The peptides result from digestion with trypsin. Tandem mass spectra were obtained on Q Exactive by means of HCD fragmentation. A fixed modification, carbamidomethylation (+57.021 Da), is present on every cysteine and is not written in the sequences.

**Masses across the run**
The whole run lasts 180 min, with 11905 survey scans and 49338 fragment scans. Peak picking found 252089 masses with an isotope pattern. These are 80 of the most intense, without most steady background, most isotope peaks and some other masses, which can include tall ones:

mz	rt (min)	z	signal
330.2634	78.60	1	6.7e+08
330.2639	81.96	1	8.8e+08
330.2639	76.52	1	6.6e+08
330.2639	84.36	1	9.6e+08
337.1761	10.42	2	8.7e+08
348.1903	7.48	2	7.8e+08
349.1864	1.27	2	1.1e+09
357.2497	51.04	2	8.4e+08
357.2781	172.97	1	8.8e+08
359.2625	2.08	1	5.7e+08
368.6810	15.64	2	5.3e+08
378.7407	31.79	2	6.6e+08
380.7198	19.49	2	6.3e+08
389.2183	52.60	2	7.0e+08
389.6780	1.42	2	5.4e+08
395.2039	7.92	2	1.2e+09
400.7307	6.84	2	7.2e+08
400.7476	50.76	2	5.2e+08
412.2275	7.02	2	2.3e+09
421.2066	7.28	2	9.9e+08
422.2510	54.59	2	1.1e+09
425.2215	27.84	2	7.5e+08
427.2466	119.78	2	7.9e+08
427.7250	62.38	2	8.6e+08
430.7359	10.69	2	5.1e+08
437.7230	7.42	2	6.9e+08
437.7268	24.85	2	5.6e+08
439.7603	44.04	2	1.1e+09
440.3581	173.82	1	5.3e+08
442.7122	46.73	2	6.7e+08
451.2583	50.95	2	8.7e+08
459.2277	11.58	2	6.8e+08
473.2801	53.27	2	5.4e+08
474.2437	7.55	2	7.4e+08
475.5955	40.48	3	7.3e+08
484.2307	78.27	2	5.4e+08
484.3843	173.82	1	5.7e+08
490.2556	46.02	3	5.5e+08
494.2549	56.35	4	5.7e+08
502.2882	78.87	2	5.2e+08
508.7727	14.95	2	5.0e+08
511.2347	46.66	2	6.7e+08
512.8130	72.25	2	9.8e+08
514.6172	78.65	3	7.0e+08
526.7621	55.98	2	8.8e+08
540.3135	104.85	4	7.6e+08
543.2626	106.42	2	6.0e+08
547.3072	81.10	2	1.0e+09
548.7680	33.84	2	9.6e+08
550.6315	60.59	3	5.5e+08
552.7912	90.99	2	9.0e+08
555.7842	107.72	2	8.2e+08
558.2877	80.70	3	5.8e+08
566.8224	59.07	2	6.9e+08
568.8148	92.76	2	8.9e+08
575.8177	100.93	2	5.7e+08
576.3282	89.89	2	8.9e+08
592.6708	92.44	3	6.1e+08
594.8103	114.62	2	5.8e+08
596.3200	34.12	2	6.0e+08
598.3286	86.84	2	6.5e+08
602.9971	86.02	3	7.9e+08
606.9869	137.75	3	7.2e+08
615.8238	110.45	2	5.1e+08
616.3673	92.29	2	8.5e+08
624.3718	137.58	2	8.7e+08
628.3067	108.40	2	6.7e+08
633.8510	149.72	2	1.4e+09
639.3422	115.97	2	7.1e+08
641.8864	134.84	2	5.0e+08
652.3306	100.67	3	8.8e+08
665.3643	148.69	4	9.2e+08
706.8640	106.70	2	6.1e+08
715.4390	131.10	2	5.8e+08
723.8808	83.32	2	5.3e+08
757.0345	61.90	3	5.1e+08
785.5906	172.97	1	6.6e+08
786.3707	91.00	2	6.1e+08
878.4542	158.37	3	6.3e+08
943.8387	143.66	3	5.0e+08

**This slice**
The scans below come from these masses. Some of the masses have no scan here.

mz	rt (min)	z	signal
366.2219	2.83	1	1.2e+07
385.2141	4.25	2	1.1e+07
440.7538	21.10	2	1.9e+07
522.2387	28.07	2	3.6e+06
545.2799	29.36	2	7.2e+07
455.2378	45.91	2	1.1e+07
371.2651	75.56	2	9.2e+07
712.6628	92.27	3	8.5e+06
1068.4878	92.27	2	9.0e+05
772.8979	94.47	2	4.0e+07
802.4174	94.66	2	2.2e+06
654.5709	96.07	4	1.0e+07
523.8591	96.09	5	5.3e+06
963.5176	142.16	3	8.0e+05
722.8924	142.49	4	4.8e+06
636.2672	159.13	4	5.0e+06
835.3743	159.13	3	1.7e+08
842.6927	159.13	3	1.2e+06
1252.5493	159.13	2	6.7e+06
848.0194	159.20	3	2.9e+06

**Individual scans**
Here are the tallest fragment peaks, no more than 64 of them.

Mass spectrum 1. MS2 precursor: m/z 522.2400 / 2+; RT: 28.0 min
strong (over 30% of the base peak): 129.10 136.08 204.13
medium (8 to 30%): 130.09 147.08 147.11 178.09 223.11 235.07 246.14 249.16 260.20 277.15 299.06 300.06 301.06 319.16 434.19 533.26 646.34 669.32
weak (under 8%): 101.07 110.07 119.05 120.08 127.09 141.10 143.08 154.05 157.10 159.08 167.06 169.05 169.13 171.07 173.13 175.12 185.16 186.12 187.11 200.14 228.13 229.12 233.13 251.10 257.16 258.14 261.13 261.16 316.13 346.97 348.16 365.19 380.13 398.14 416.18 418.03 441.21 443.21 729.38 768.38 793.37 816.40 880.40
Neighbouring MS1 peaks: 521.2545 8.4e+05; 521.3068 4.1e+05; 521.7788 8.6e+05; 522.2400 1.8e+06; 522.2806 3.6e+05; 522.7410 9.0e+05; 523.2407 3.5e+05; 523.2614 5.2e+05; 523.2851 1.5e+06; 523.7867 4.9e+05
Candidate peptides:
  YSM[Oxidation]LVDDGK (99%)
Peak annotations: 129.10 = y1-H2O; 130.09 = y1-NH3; 136.08 = Y immonium; 147.11 = y1; 186.12 = y2-H2O; 187.11 = y2-NH3; 204.13 = y2; 223.11 = a2; 233.13 = int(M[Oxidation]L-CO); 235.07 = int(SM[Oxidation]); 251.10 = b2; 261.13 = int(M[Oxidation]L); 319.16 = y3; 348.16 = int(SM[Oxidation]L); 380.13 = b3-H2O; 398.14 = b3; 416.18 = y4-H2O; 434.19 = y4; 443.21 = int(LVDD); 533.26 = y5; 646.34 = y6; 729.38 = y7-CH4SO; 793.37 = y7; 880.40 = y8

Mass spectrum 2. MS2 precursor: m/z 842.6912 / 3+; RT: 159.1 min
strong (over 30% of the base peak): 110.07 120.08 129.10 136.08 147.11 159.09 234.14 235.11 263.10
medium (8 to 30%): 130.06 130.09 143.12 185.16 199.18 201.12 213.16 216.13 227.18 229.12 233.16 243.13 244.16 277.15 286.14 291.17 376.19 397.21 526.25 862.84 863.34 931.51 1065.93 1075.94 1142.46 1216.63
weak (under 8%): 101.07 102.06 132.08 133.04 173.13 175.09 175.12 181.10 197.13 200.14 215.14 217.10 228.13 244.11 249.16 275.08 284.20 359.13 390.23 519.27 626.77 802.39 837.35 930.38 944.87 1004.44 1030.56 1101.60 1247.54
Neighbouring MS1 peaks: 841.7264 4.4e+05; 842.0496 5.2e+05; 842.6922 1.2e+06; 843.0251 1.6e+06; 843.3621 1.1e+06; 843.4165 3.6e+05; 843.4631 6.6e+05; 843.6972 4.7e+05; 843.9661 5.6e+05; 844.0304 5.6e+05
Candidate peptides: no confident match

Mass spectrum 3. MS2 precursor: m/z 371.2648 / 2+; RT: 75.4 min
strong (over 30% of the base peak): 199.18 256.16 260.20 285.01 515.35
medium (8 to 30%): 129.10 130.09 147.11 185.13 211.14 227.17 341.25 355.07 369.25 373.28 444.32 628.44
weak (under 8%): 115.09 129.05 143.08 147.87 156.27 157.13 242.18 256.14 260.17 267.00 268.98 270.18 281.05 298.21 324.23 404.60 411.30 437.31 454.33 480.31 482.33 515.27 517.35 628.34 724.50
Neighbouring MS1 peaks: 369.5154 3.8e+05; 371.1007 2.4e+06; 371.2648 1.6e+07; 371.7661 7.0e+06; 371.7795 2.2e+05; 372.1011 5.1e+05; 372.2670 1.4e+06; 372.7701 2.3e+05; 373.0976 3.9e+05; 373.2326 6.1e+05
Candidate peptides:
  LLAALLK (70%)
  LIAALLK (25%)
Peak annotations under the best match: 115.09 = int(AA-CO); 129.10 = y1-H2O; 130.09 = y1-NH3; 143.08 = int(AA); 147.11 = y1; 157.13 = int(LA-CO); 185.13 = int(LA); 199.18 = a2; 227.17 = b2; 242.18 = y2-H2O; 256.16 = int(LAA); 260.20 = y2; 298.21 = b3; 341.25 = a4; 369.25 = b4; 373.28 = y3; 444.32 = y4; 454.33 = a5; 482.33 = b5; 515.35 = y5; 628.44 = y6

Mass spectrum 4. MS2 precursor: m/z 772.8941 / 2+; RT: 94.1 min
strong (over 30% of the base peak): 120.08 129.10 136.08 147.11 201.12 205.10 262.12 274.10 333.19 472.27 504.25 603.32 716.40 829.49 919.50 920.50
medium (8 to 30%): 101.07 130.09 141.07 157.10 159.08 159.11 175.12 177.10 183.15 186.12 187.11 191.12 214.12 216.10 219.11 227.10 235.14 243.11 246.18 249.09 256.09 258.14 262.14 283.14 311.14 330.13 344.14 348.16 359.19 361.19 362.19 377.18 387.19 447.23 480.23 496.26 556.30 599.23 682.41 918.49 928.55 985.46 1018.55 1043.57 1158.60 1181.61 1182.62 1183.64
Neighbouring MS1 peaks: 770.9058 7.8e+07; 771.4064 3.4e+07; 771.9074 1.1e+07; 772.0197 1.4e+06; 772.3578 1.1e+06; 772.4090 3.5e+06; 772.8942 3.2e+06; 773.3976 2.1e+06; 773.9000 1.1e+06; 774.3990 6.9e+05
Candidate peptides:
  ASDIDDVILVGGQSR (99%)
Peak annotations: 101.07 = Q immonium; 141.07 = b2-H2O; 159.08 = b2; 175.12 = y1; 214.12 = int(VGG); 243.11 = int(GGQ); 256.09 = b3-H2O; 274.10 = b3; 344.14 = int(DID); 359.19 = a4; 387.19 = b4; 447.23 = y4; 504.25 = y5; 599.23 = b6-H2O; 603.32 = y6; 716.40 = y7; 829.49 = y8; 928.55 = y9; 1043.57 = y10; 1158.60 = y11

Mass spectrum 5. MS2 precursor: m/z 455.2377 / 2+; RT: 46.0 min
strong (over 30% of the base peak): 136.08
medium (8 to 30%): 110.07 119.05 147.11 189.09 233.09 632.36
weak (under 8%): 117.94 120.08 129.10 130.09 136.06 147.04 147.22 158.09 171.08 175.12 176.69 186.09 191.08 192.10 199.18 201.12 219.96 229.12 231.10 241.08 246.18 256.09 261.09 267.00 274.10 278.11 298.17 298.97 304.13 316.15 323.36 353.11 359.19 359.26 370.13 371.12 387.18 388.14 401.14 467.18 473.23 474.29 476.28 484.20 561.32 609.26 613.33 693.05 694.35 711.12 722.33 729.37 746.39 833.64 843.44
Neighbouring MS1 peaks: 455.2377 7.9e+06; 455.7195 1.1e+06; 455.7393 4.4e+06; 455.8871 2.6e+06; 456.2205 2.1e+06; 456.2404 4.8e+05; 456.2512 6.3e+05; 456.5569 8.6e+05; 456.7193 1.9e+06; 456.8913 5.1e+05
Candidate peptides:
  YNASDLVK (99%)
Peak annotations: 129.10 = y1-H2O; 130.09 = y1-NH3; 136.08 = Y immonium; 147.11 = y1; 158.09 = int(NA-CO); 186.09 = int(NA); 201.12 = int(DL-CO); 229.12 = int(DL); 246.18 = y2; 256.09 = int(ASD-H2O); 261.09 = b2-NH3; 274.10 = int(ASD); 278.11 = b2; 316.15 = int(SDL); 359.26 = y3; 387.18 = int(ASDL); 388.14 = int(NASD); 474.29 = y4; 561.32 = y5; 632.36 = y6; 729.37 = y7-NH3; 746.39 = y7

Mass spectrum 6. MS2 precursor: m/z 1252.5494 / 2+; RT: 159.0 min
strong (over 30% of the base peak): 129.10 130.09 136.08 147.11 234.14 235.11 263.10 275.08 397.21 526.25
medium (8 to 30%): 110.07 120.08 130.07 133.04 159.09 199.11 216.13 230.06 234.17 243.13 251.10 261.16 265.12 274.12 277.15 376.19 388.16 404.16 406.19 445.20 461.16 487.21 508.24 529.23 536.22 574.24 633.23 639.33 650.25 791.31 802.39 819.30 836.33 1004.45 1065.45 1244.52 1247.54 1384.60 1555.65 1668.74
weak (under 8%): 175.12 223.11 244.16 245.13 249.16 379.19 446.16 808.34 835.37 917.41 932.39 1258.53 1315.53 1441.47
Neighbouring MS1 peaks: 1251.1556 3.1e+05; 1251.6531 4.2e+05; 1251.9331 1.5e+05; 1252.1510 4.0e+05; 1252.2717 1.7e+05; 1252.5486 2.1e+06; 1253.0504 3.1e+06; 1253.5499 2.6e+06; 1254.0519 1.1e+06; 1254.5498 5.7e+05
Candidate peptides:
  DFICNWLGNHGWSDYLEYSK (99%)
Peak annotations: 110.07 = H immonium; 120.08 = F immonium; 129.10 = y1-H2O; 130.09 = y1-NH3; 133.04 = C(cam) immonium; 136.08 = Y immonium; 147.11 = y1; 159.09 = W immonium; 216.13 = y2-H2O; 223.11 = int(YS-CO); 234.14 = y2; 235.11 = a2; 243.13 = int(LE); 249.16 = int(YL-CO); 251.10 = int(YS); 261.16 = int(FI); 263.10 = b2; 274.12 = int(IC); 275.08 = int(CN); 277.15 = int(YL); 376.19 = b3; 379.19 = y3-H2O; 388.16 = int(ICN); 397.21 = y3; 406.19 = int(YLE); 461.16 = int(CNW); 508.24 = y4-H2O; 526.25 = y4; 536.22 = b4; 574.24 = int(ICNW); 633.23 = b5-NH3; 639.33 = y5; 650.25 = b5; 802.39 = y6; 808.34 = a6; 819.30 = b6-NH3; 836.33 = b6; 917.41 = y7; 932.39 = b7-NH3; 1004.45 = y8; 1247.54 = y10; 1384.60 = y11; 1555.65 = y13; 1668.74 = y14

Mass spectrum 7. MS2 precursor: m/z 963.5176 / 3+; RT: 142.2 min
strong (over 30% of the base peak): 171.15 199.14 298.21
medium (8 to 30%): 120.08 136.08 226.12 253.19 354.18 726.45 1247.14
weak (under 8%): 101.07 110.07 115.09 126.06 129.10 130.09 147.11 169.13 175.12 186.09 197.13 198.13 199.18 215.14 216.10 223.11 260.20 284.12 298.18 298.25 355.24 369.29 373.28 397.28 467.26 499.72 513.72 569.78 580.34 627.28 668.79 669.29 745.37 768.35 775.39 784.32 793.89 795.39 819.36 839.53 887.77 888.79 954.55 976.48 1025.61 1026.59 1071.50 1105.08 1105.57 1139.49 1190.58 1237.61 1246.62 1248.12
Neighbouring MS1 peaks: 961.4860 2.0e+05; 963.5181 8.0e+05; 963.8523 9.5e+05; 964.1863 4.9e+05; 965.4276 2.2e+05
Candidate peptides:
  VVVVPADDRNN[Deamidated]GNAINTLADLPQQLIK (65%)
  VVVVPADDRN[Deamidated]NGNAINTLADLPQQLIK (15%)
Peak annotations under the best match: 101.07 = Q immonium; 129.10 = y1-H2O; 130.09 = y1-NH3; 147.11 = y1; 169.13 = int(VP-CO); 171.15 = a2; 186.09 = int(NA); 197.13 = int(VP); 198.13 = int(PQ-CO); 199.14 = b2; 215.14 = int(TL); 216.10 = int(NT); 226.12 = int(PQ); 260.20 = y2; 284.12 = int(PAD); 298.21 = b3; 354.18 = int(PQQ); 355.24 = int(QLI); 369.29 = a4; 373.28 = y3; 397.28 = b4; 467.26 = b9-H2O^2+; 580.34 = int(PQQLI); 669.29 = int(PADDRN); 726.45 = y6; 839.53 = y7; 954.55 = y8; 1025.61 = y9; 1105.08 = y20^2+; 1237.61 = b12

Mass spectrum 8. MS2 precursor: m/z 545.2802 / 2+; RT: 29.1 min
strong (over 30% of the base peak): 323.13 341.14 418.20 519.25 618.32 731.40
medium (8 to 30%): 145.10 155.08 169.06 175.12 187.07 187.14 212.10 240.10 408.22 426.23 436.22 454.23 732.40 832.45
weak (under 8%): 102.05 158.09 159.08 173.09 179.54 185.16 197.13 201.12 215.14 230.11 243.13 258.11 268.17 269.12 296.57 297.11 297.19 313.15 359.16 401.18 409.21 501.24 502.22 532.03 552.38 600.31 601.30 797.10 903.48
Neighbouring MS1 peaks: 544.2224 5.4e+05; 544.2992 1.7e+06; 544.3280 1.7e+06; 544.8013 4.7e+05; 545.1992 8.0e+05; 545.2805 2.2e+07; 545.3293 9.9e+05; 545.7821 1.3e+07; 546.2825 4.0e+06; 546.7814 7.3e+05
Candidate peptides:
  EGATIVTGGER (45%)
  EGATVITGGER (25%)
Peak annotations under the best match: 102.05 = a1; 145.10 = int(AT-CO); 155.08 = int(AT-H2O); 158.09 = y1-NH3; 159.08 = a2; 169.06 = b2-H2O; 173.09 = int(AT); 175.12 = y1; 187.07 = b2; 187.14 = int(TI-CO); 197.13 = int(TI-H2O); 201.12 = int(VT); 215.14 = int(TI); 230.11 = a3; 240.10 = b3-H2O; 258.11 = b3; 341.14 = b4-H2O; 359.16 = b4; 401.18 = y4-NH3; 418.20 = y4; 454.23 = b5-H2O; 501.24 = y5-H2O; 502.22 = y5-NH3; 519.25 = y5; 600.31 = y6-H2O; 618.32 = y6; 731.40 = y7; 832.45 = y8

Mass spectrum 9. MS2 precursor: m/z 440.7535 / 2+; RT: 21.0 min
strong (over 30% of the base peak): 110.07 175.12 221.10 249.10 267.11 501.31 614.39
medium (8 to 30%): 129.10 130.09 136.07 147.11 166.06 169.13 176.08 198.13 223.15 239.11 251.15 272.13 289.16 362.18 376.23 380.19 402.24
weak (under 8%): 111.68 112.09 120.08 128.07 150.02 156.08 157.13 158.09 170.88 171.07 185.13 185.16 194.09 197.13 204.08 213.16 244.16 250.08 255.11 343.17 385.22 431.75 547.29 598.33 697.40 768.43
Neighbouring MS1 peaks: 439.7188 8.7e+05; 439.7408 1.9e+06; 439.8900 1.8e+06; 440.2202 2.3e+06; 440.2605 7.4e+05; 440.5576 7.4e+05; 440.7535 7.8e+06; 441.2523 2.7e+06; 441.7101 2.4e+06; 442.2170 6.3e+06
Candidate peptides:
  EHLVINR (99%)
Peak annotations: 110.07 = H immonium; 112.09 = R-NH3 immonium; 158.09 = y1-NH3; 175.12 = y1; 185.16 = int(LV-CO); 213.16 = int(LV); 223.15 = int(HL-CO); 239.11 = a2; 249.10 = b2-H2O; 251.15 = int(HL); 267.11 = b2; 272.13 = y2-NH3; 289.16 = y2; 362.18 = b3-H2O; 376.23 = y6^2+; 380.19 = b3; 385.22 = y3-NH3; 402.24 = y3; 431.75 = precursor-H2O^2+; 501.31 = y4; 614.39 = y5

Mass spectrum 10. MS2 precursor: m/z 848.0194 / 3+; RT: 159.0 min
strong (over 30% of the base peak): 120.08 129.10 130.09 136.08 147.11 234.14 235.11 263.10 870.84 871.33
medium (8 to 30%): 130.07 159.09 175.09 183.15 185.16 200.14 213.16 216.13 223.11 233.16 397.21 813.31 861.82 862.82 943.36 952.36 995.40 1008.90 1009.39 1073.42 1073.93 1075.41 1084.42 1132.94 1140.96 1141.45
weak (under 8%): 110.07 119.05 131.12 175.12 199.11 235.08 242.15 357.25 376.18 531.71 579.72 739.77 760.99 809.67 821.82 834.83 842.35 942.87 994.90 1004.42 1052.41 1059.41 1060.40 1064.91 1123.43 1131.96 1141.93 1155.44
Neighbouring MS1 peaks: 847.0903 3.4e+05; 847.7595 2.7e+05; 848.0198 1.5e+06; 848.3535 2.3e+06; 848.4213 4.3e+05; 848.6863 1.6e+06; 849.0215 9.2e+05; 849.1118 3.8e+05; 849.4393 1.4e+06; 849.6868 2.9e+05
Candidate peptides:
  DFICNWLGNHGWSDYLEYSK, carrying a calcium ion in place of two protons (+37.947 Da) at an undetermined site (40%)
Peak annotations: 110.07 = H immonium; 120.08 = F immonium; 129.10 = y1-H2O; 130.09 = y1-NH3; 136.08 = Y immonium; 147.11 = y1; 159.09 = W immonium; 199.11 = y3^2+; 216.13 = y2-H2O; 234.14 = y2; 235.11 = a2; 263.10 = b2; 376.18 = b3; 397.21 = y3; 809.67 = y19^3+; 842.35 = precursor-NH3^3+; 861.82 = b14-H2O^2+; 870.84 = b14^2+; 943.36 = b15-H2O^2+; 952.36 = b15^2+; 994.90 = y16-H2O^2+; 995.40 = y16-NH3^2+; 1008.90 = b16^2+; 1009.39 = b16^2+ isotope; 1064.91 = b17-NH3^2+; 1073.42 = b17^2+; 1075.41 = y17-NH3^2+; 1131.96 = y18-NH3^2+

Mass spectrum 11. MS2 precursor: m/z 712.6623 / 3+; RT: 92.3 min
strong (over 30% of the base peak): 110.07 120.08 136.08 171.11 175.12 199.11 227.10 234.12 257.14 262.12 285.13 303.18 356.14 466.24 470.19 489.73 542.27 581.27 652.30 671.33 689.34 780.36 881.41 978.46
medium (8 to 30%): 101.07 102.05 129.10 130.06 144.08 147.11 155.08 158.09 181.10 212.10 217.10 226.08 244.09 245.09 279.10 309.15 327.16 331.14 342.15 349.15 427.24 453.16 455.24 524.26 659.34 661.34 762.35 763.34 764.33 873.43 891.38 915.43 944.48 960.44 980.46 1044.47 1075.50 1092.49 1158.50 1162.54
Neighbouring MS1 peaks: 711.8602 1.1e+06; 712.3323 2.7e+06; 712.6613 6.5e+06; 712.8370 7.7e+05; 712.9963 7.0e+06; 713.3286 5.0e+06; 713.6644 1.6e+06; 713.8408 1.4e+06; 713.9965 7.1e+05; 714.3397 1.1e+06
Candidate peptides:
  HFGLSFPEENPTQADYQR (99%)
Peak annotations: 101.07 = Q immonium; 102.05 = E immonium; 110.07 = H immonium; 120.08 = F immonium; 136.08 = Y immonium; 158.09 = y1-NH3; 171.11 = int(GL); 175.12 = y1; 181.10 = int(PT-H2O); 199.11 = int(PT); 212.10 = int(NP); 226.08 = int(EN-H2O); 227.10 = int(PE); 244.09 = int(EN); 257.14 = a2; 279.10 = int(DY); 285.13 = b2; 303.18 = y2; 309.15 = int(PTQ-H2O); 327.16 = int(PTQ); 342.15 = b3; 356.14 = int(PEE); 427.24 = a4; 455.24 = b4; 466.24 = y3; 470.19 = int(PEEN); 489.73 = y8^2+; 524.26 = b5-H2O; 542.27 = b5; 581.27 = y4; 652.30 = y5; 661.34 = a6; 671.33 = b6-H2O; 689.34 = b6; 762.35 = y6-H2O; 780.36 = y6; 881.41 = y7; 915.43 = b8; 960.44 = y8-H2O; 978.46 = y8; 1044.47 = b9

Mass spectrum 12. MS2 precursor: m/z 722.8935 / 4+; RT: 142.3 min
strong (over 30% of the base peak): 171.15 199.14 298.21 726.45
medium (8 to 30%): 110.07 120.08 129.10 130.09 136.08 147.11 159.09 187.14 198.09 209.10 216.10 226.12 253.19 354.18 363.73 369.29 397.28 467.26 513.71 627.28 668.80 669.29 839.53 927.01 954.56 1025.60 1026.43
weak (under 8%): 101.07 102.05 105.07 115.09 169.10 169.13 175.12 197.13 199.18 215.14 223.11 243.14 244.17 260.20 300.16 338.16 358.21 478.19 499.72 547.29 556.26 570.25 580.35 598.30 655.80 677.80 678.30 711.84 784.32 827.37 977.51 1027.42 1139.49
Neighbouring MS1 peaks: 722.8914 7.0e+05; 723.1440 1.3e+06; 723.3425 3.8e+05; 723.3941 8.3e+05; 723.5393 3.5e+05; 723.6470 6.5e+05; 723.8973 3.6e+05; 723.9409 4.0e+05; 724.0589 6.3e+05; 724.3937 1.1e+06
Candidate peptides:
  VVVVPADDRNN[Deamidated]GNAINTLADLPQQLIK (60%)
  VVVVPADDRNNGN[Deamidated]AINTLADLPQQLIK (10%)
  VVVVPADDRN[Deamidated]NGNAINTLADLPQQLIK (10%)
Peak annotations under the best match: 101.07 = Q immonium; 129.10 = y1-H2O; 130.09 = y1-NH3; 147.11 = y1; 169.10 = int(PA); 169.13 = int(VP-CO); 171.15 = a2; 187.14 = y3^2+; 197.13 = int(VP); 198.09 = int(NT-H2O); 199.14 = b2; 215.14 = int(TL); 216.10 = int(NT); 226.12 = int(PQ); 260.20 = y2; 298.21 = b3; 300.16 = int(LAD); 354.18 = int(PQQ); 363.73 = y6^2+; 369.29 = a4; 397.28 = b4; 467.26 = b9-H2O^2+; 580.35 = int(PQQLI); 669.29 = int(PADDRN); 711.84 = b14^2+; 726.45 = y6; 839.53 = y7; 954.56 = y8; 1025.60 = y9

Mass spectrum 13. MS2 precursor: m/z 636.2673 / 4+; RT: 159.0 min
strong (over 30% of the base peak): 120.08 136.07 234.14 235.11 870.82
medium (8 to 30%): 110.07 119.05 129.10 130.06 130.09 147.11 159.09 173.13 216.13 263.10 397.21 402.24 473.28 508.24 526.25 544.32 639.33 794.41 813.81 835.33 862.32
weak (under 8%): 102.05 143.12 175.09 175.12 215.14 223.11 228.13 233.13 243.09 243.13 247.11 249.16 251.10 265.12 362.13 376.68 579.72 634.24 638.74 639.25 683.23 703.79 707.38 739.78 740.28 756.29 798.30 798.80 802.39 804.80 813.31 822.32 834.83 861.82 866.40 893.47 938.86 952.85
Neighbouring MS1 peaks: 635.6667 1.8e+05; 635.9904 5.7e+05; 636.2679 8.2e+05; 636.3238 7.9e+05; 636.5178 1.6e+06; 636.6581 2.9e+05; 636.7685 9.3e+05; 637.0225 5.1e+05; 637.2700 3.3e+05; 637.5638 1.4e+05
Candidate peptides:
  DFICNWLGNHGWSDYLEYSK with a potassium ion in place of a proton (+37.956 Da) (unlocalised) (40%)
Peak annotations: 102.05 = E immonium; 110.07 = H immonium; 120.08 = F immonium; 129.10 = y1-H2O; 130.09 = y1-NH3; 136.07 = Y immonium; 147.11 = y1; 159.09 = W immonium; 215.14 = int(LE-CO); 216.13 = y2-H2O; 223.11 = int(YS-CO); 234.14 = y2; 243.13 = int(LE); 251.10 = int(YS); 397.21 = y3; 508.24 = y4-H2O; 526.25 = y4; 639.25 = b10-H2O^2+; 639.33 = y5; 802.39 = y6; 804.80 = b13-NH3^2+; 813.31 = b13^2+; 813.81 = b13^2+ isotope; 861.82 = b14-H2O^2+; 862.32 = b14-NH3^2+; 870.82 = b14^2+

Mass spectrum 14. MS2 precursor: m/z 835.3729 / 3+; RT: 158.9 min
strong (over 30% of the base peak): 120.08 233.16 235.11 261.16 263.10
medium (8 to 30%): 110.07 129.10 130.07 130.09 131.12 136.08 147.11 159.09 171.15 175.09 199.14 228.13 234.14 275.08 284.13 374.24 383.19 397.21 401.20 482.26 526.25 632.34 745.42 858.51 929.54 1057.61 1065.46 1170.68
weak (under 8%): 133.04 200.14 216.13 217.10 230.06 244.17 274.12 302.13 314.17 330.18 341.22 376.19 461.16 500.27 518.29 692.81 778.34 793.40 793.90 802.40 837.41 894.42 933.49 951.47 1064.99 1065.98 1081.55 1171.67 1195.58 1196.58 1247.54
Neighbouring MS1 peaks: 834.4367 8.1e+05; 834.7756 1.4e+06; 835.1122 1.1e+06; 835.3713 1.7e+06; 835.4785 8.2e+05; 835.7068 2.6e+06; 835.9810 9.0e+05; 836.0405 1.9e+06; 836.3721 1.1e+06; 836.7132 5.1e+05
Same neutral mass as scan 6, in a different charge state and at about the same time. Shared peaks include that scan's b2, b3, y1, y2, y3, y4 and y6.
Candidate peptides:
  DFICNWLGNHGWSDYLEYSK (99%)
Peak annotations: 110.07 = H immonium; 120.08 = F immonium; 129.10 = y1-H2O; 130.09 = y1-NH3; 133.04 = C(cam) immonium; 136.08 = Y immonium; 147.11 = y1; 159.09 = W immonium; 216.13 = y2-H2O; 233.16 = int(FI-CO); 234.14 = y2; 235.11 = a2; 261.16 = int(FI); 263.10 = b2; 274.12 = int(IC); 275.08 = int(CN); 376.19 = b3; 397.21 = y3; 526.25 = y4; 692.81 = y11^2+; 778.34 = y13^2+; 802.40 = y6

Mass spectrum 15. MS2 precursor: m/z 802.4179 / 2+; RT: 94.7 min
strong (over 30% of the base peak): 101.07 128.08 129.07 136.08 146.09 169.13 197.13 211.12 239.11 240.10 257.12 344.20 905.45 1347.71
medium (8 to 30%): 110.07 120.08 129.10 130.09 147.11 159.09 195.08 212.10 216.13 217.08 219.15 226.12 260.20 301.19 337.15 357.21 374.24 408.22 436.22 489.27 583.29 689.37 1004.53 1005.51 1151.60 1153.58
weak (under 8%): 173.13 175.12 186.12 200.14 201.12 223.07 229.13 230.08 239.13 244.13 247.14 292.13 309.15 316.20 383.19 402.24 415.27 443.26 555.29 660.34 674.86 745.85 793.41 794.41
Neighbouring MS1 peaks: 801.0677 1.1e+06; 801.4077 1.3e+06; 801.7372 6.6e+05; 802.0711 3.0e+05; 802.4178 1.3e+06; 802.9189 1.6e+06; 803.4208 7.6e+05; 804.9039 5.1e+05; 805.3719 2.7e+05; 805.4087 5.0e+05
Candidate peptides:
  QQPVFVSESIDNLK (99%)
Peak annotations: 101.07 = a1; 120.08 = F immonium; 129.10 = y1-H2O; 130.09 = y1-NH3; 147.11 = y1; 169.13 = int(PV-CO); 173.13 = int(SI-CO); 197.13 = int(PV); 201.12 = int(SI); 217.08 = int(SE); 219.15 = int(VF-CO); 226.12 = int(QP); 229.13 = a2; 230.08 = int(DN); 239.11 = b2-H2O; 240.10 = b2-NH3; 247.14 = int(VF); 257.12 = b2; 260.20 = y2; 337.15 = b3-NH3; 344.20 = int(PVF); 357.21 = y3-NH3; 374.24 = y3; 436.22 = b4-NH3; 489.27 = y4; 583.29 = b5-NH3; 689.37 = y6; 793.41 = precursor-H2O^2+; 905.45 = y8; 1004.53 = y9; 1151.60 = y10; 1347.71 = y12

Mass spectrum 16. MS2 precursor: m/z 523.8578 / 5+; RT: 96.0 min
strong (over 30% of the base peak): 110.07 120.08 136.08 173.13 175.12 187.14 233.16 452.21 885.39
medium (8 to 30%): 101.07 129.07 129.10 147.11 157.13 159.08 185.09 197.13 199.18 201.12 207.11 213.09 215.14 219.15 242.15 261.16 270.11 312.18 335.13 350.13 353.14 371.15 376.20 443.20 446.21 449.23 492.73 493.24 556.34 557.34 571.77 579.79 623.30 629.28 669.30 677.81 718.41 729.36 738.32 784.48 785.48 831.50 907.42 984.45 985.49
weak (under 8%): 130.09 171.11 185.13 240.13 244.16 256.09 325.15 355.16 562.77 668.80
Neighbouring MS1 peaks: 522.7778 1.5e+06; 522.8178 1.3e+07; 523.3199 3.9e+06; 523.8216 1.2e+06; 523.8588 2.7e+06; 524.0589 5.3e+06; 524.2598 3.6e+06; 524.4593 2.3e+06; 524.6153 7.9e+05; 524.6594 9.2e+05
Candidate peptides:
  GALITAHYTGYLPDGTVFDSSHHR (99%)
Peak annotations: 101.07 = a2; 110.07 = H immonium; 120.08 = F immonium; 129.07 = b2; 136.08 = Y immonium; 157.13 = int(AL-CO); 159.08 = int(TG); 173.13 = int(TV-CO); 175.12 = y1; 185.09 = int(PD-CO); 185.13 = int(AL); 187.14 = int(IT-CO); 197.13 = int(IT-H2O); 201.12 = int(TV); 213.09 = int(PD); 215.14 = int(IT); 242.15 = b3; 270.11 = int(PDG); 312.18 = y2; 350.13 = int(FDS); 371.15 = int(PDGT); 443.20 = y7^2+; 449.23 = y3; 452.21 = y12^3+; 492.73 = y8^2+; 493.24 = y8^2+ isotope; 562.77 = y10-H2O^2+; 571.77 = y10^2+; 623.30 = y5; 629.28 = y11^2+; 668.80 = y12-H2O^2+; 669.30 = y12-NH3^2+; 677.81 = y12^2+; 738.32 = y6; 885.39 = y7; 984.45 = y8; 985.49 = b10

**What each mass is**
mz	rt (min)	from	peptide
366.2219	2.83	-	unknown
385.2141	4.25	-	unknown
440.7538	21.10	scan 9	EHLVINR
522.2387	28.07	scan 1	YSM[Oxidation]LVDDGK
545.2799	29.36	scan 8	EGATIVTGGER (only a guess)
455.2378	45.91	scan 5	YNASDLVK
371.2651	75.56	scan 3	LLAALLK (I or L uncertain)
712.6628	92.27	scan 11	HFGLSFPEENPTQADYQR
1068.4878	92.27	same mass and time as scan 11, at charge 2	HFGLSFPEENPTQADYQR
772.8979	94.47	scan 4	ASDIDDVILVGGQSR
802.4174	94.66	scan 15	QQPVFVSESIDNLK
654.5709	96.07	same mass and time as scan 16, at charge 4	GALITAHYTGYLPDGTVFDSSHHR
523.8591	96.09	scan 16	GALITAHYTGYLPDGTVFDSSHHR
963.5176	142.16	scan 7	VVVVPADDRNN[Deamidated]GNAINTLADLPQQLIK (uncertain)
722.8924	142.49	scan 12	VVVVPADDRNN[Deamidated]GNAINTLADLPQQLIK (uncertain)
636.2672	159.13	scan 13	DFICNWLGNHGWSDYLEYSK with a potassium ion in place of a proton (+37.956 Da) (unlocalised) (only a guess)
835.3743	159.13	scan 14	DFICNWLGNHGWSDYLEYSK
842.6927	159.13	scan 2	unknown
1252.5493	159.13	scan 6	DFICNWLGNHGWSDYLEYSK
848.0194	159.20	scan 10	DFICNWLGNHGWSDYLEYSK with a calcium ion in place of two protons (+37.947 Da) (unlocalised) (only a guess)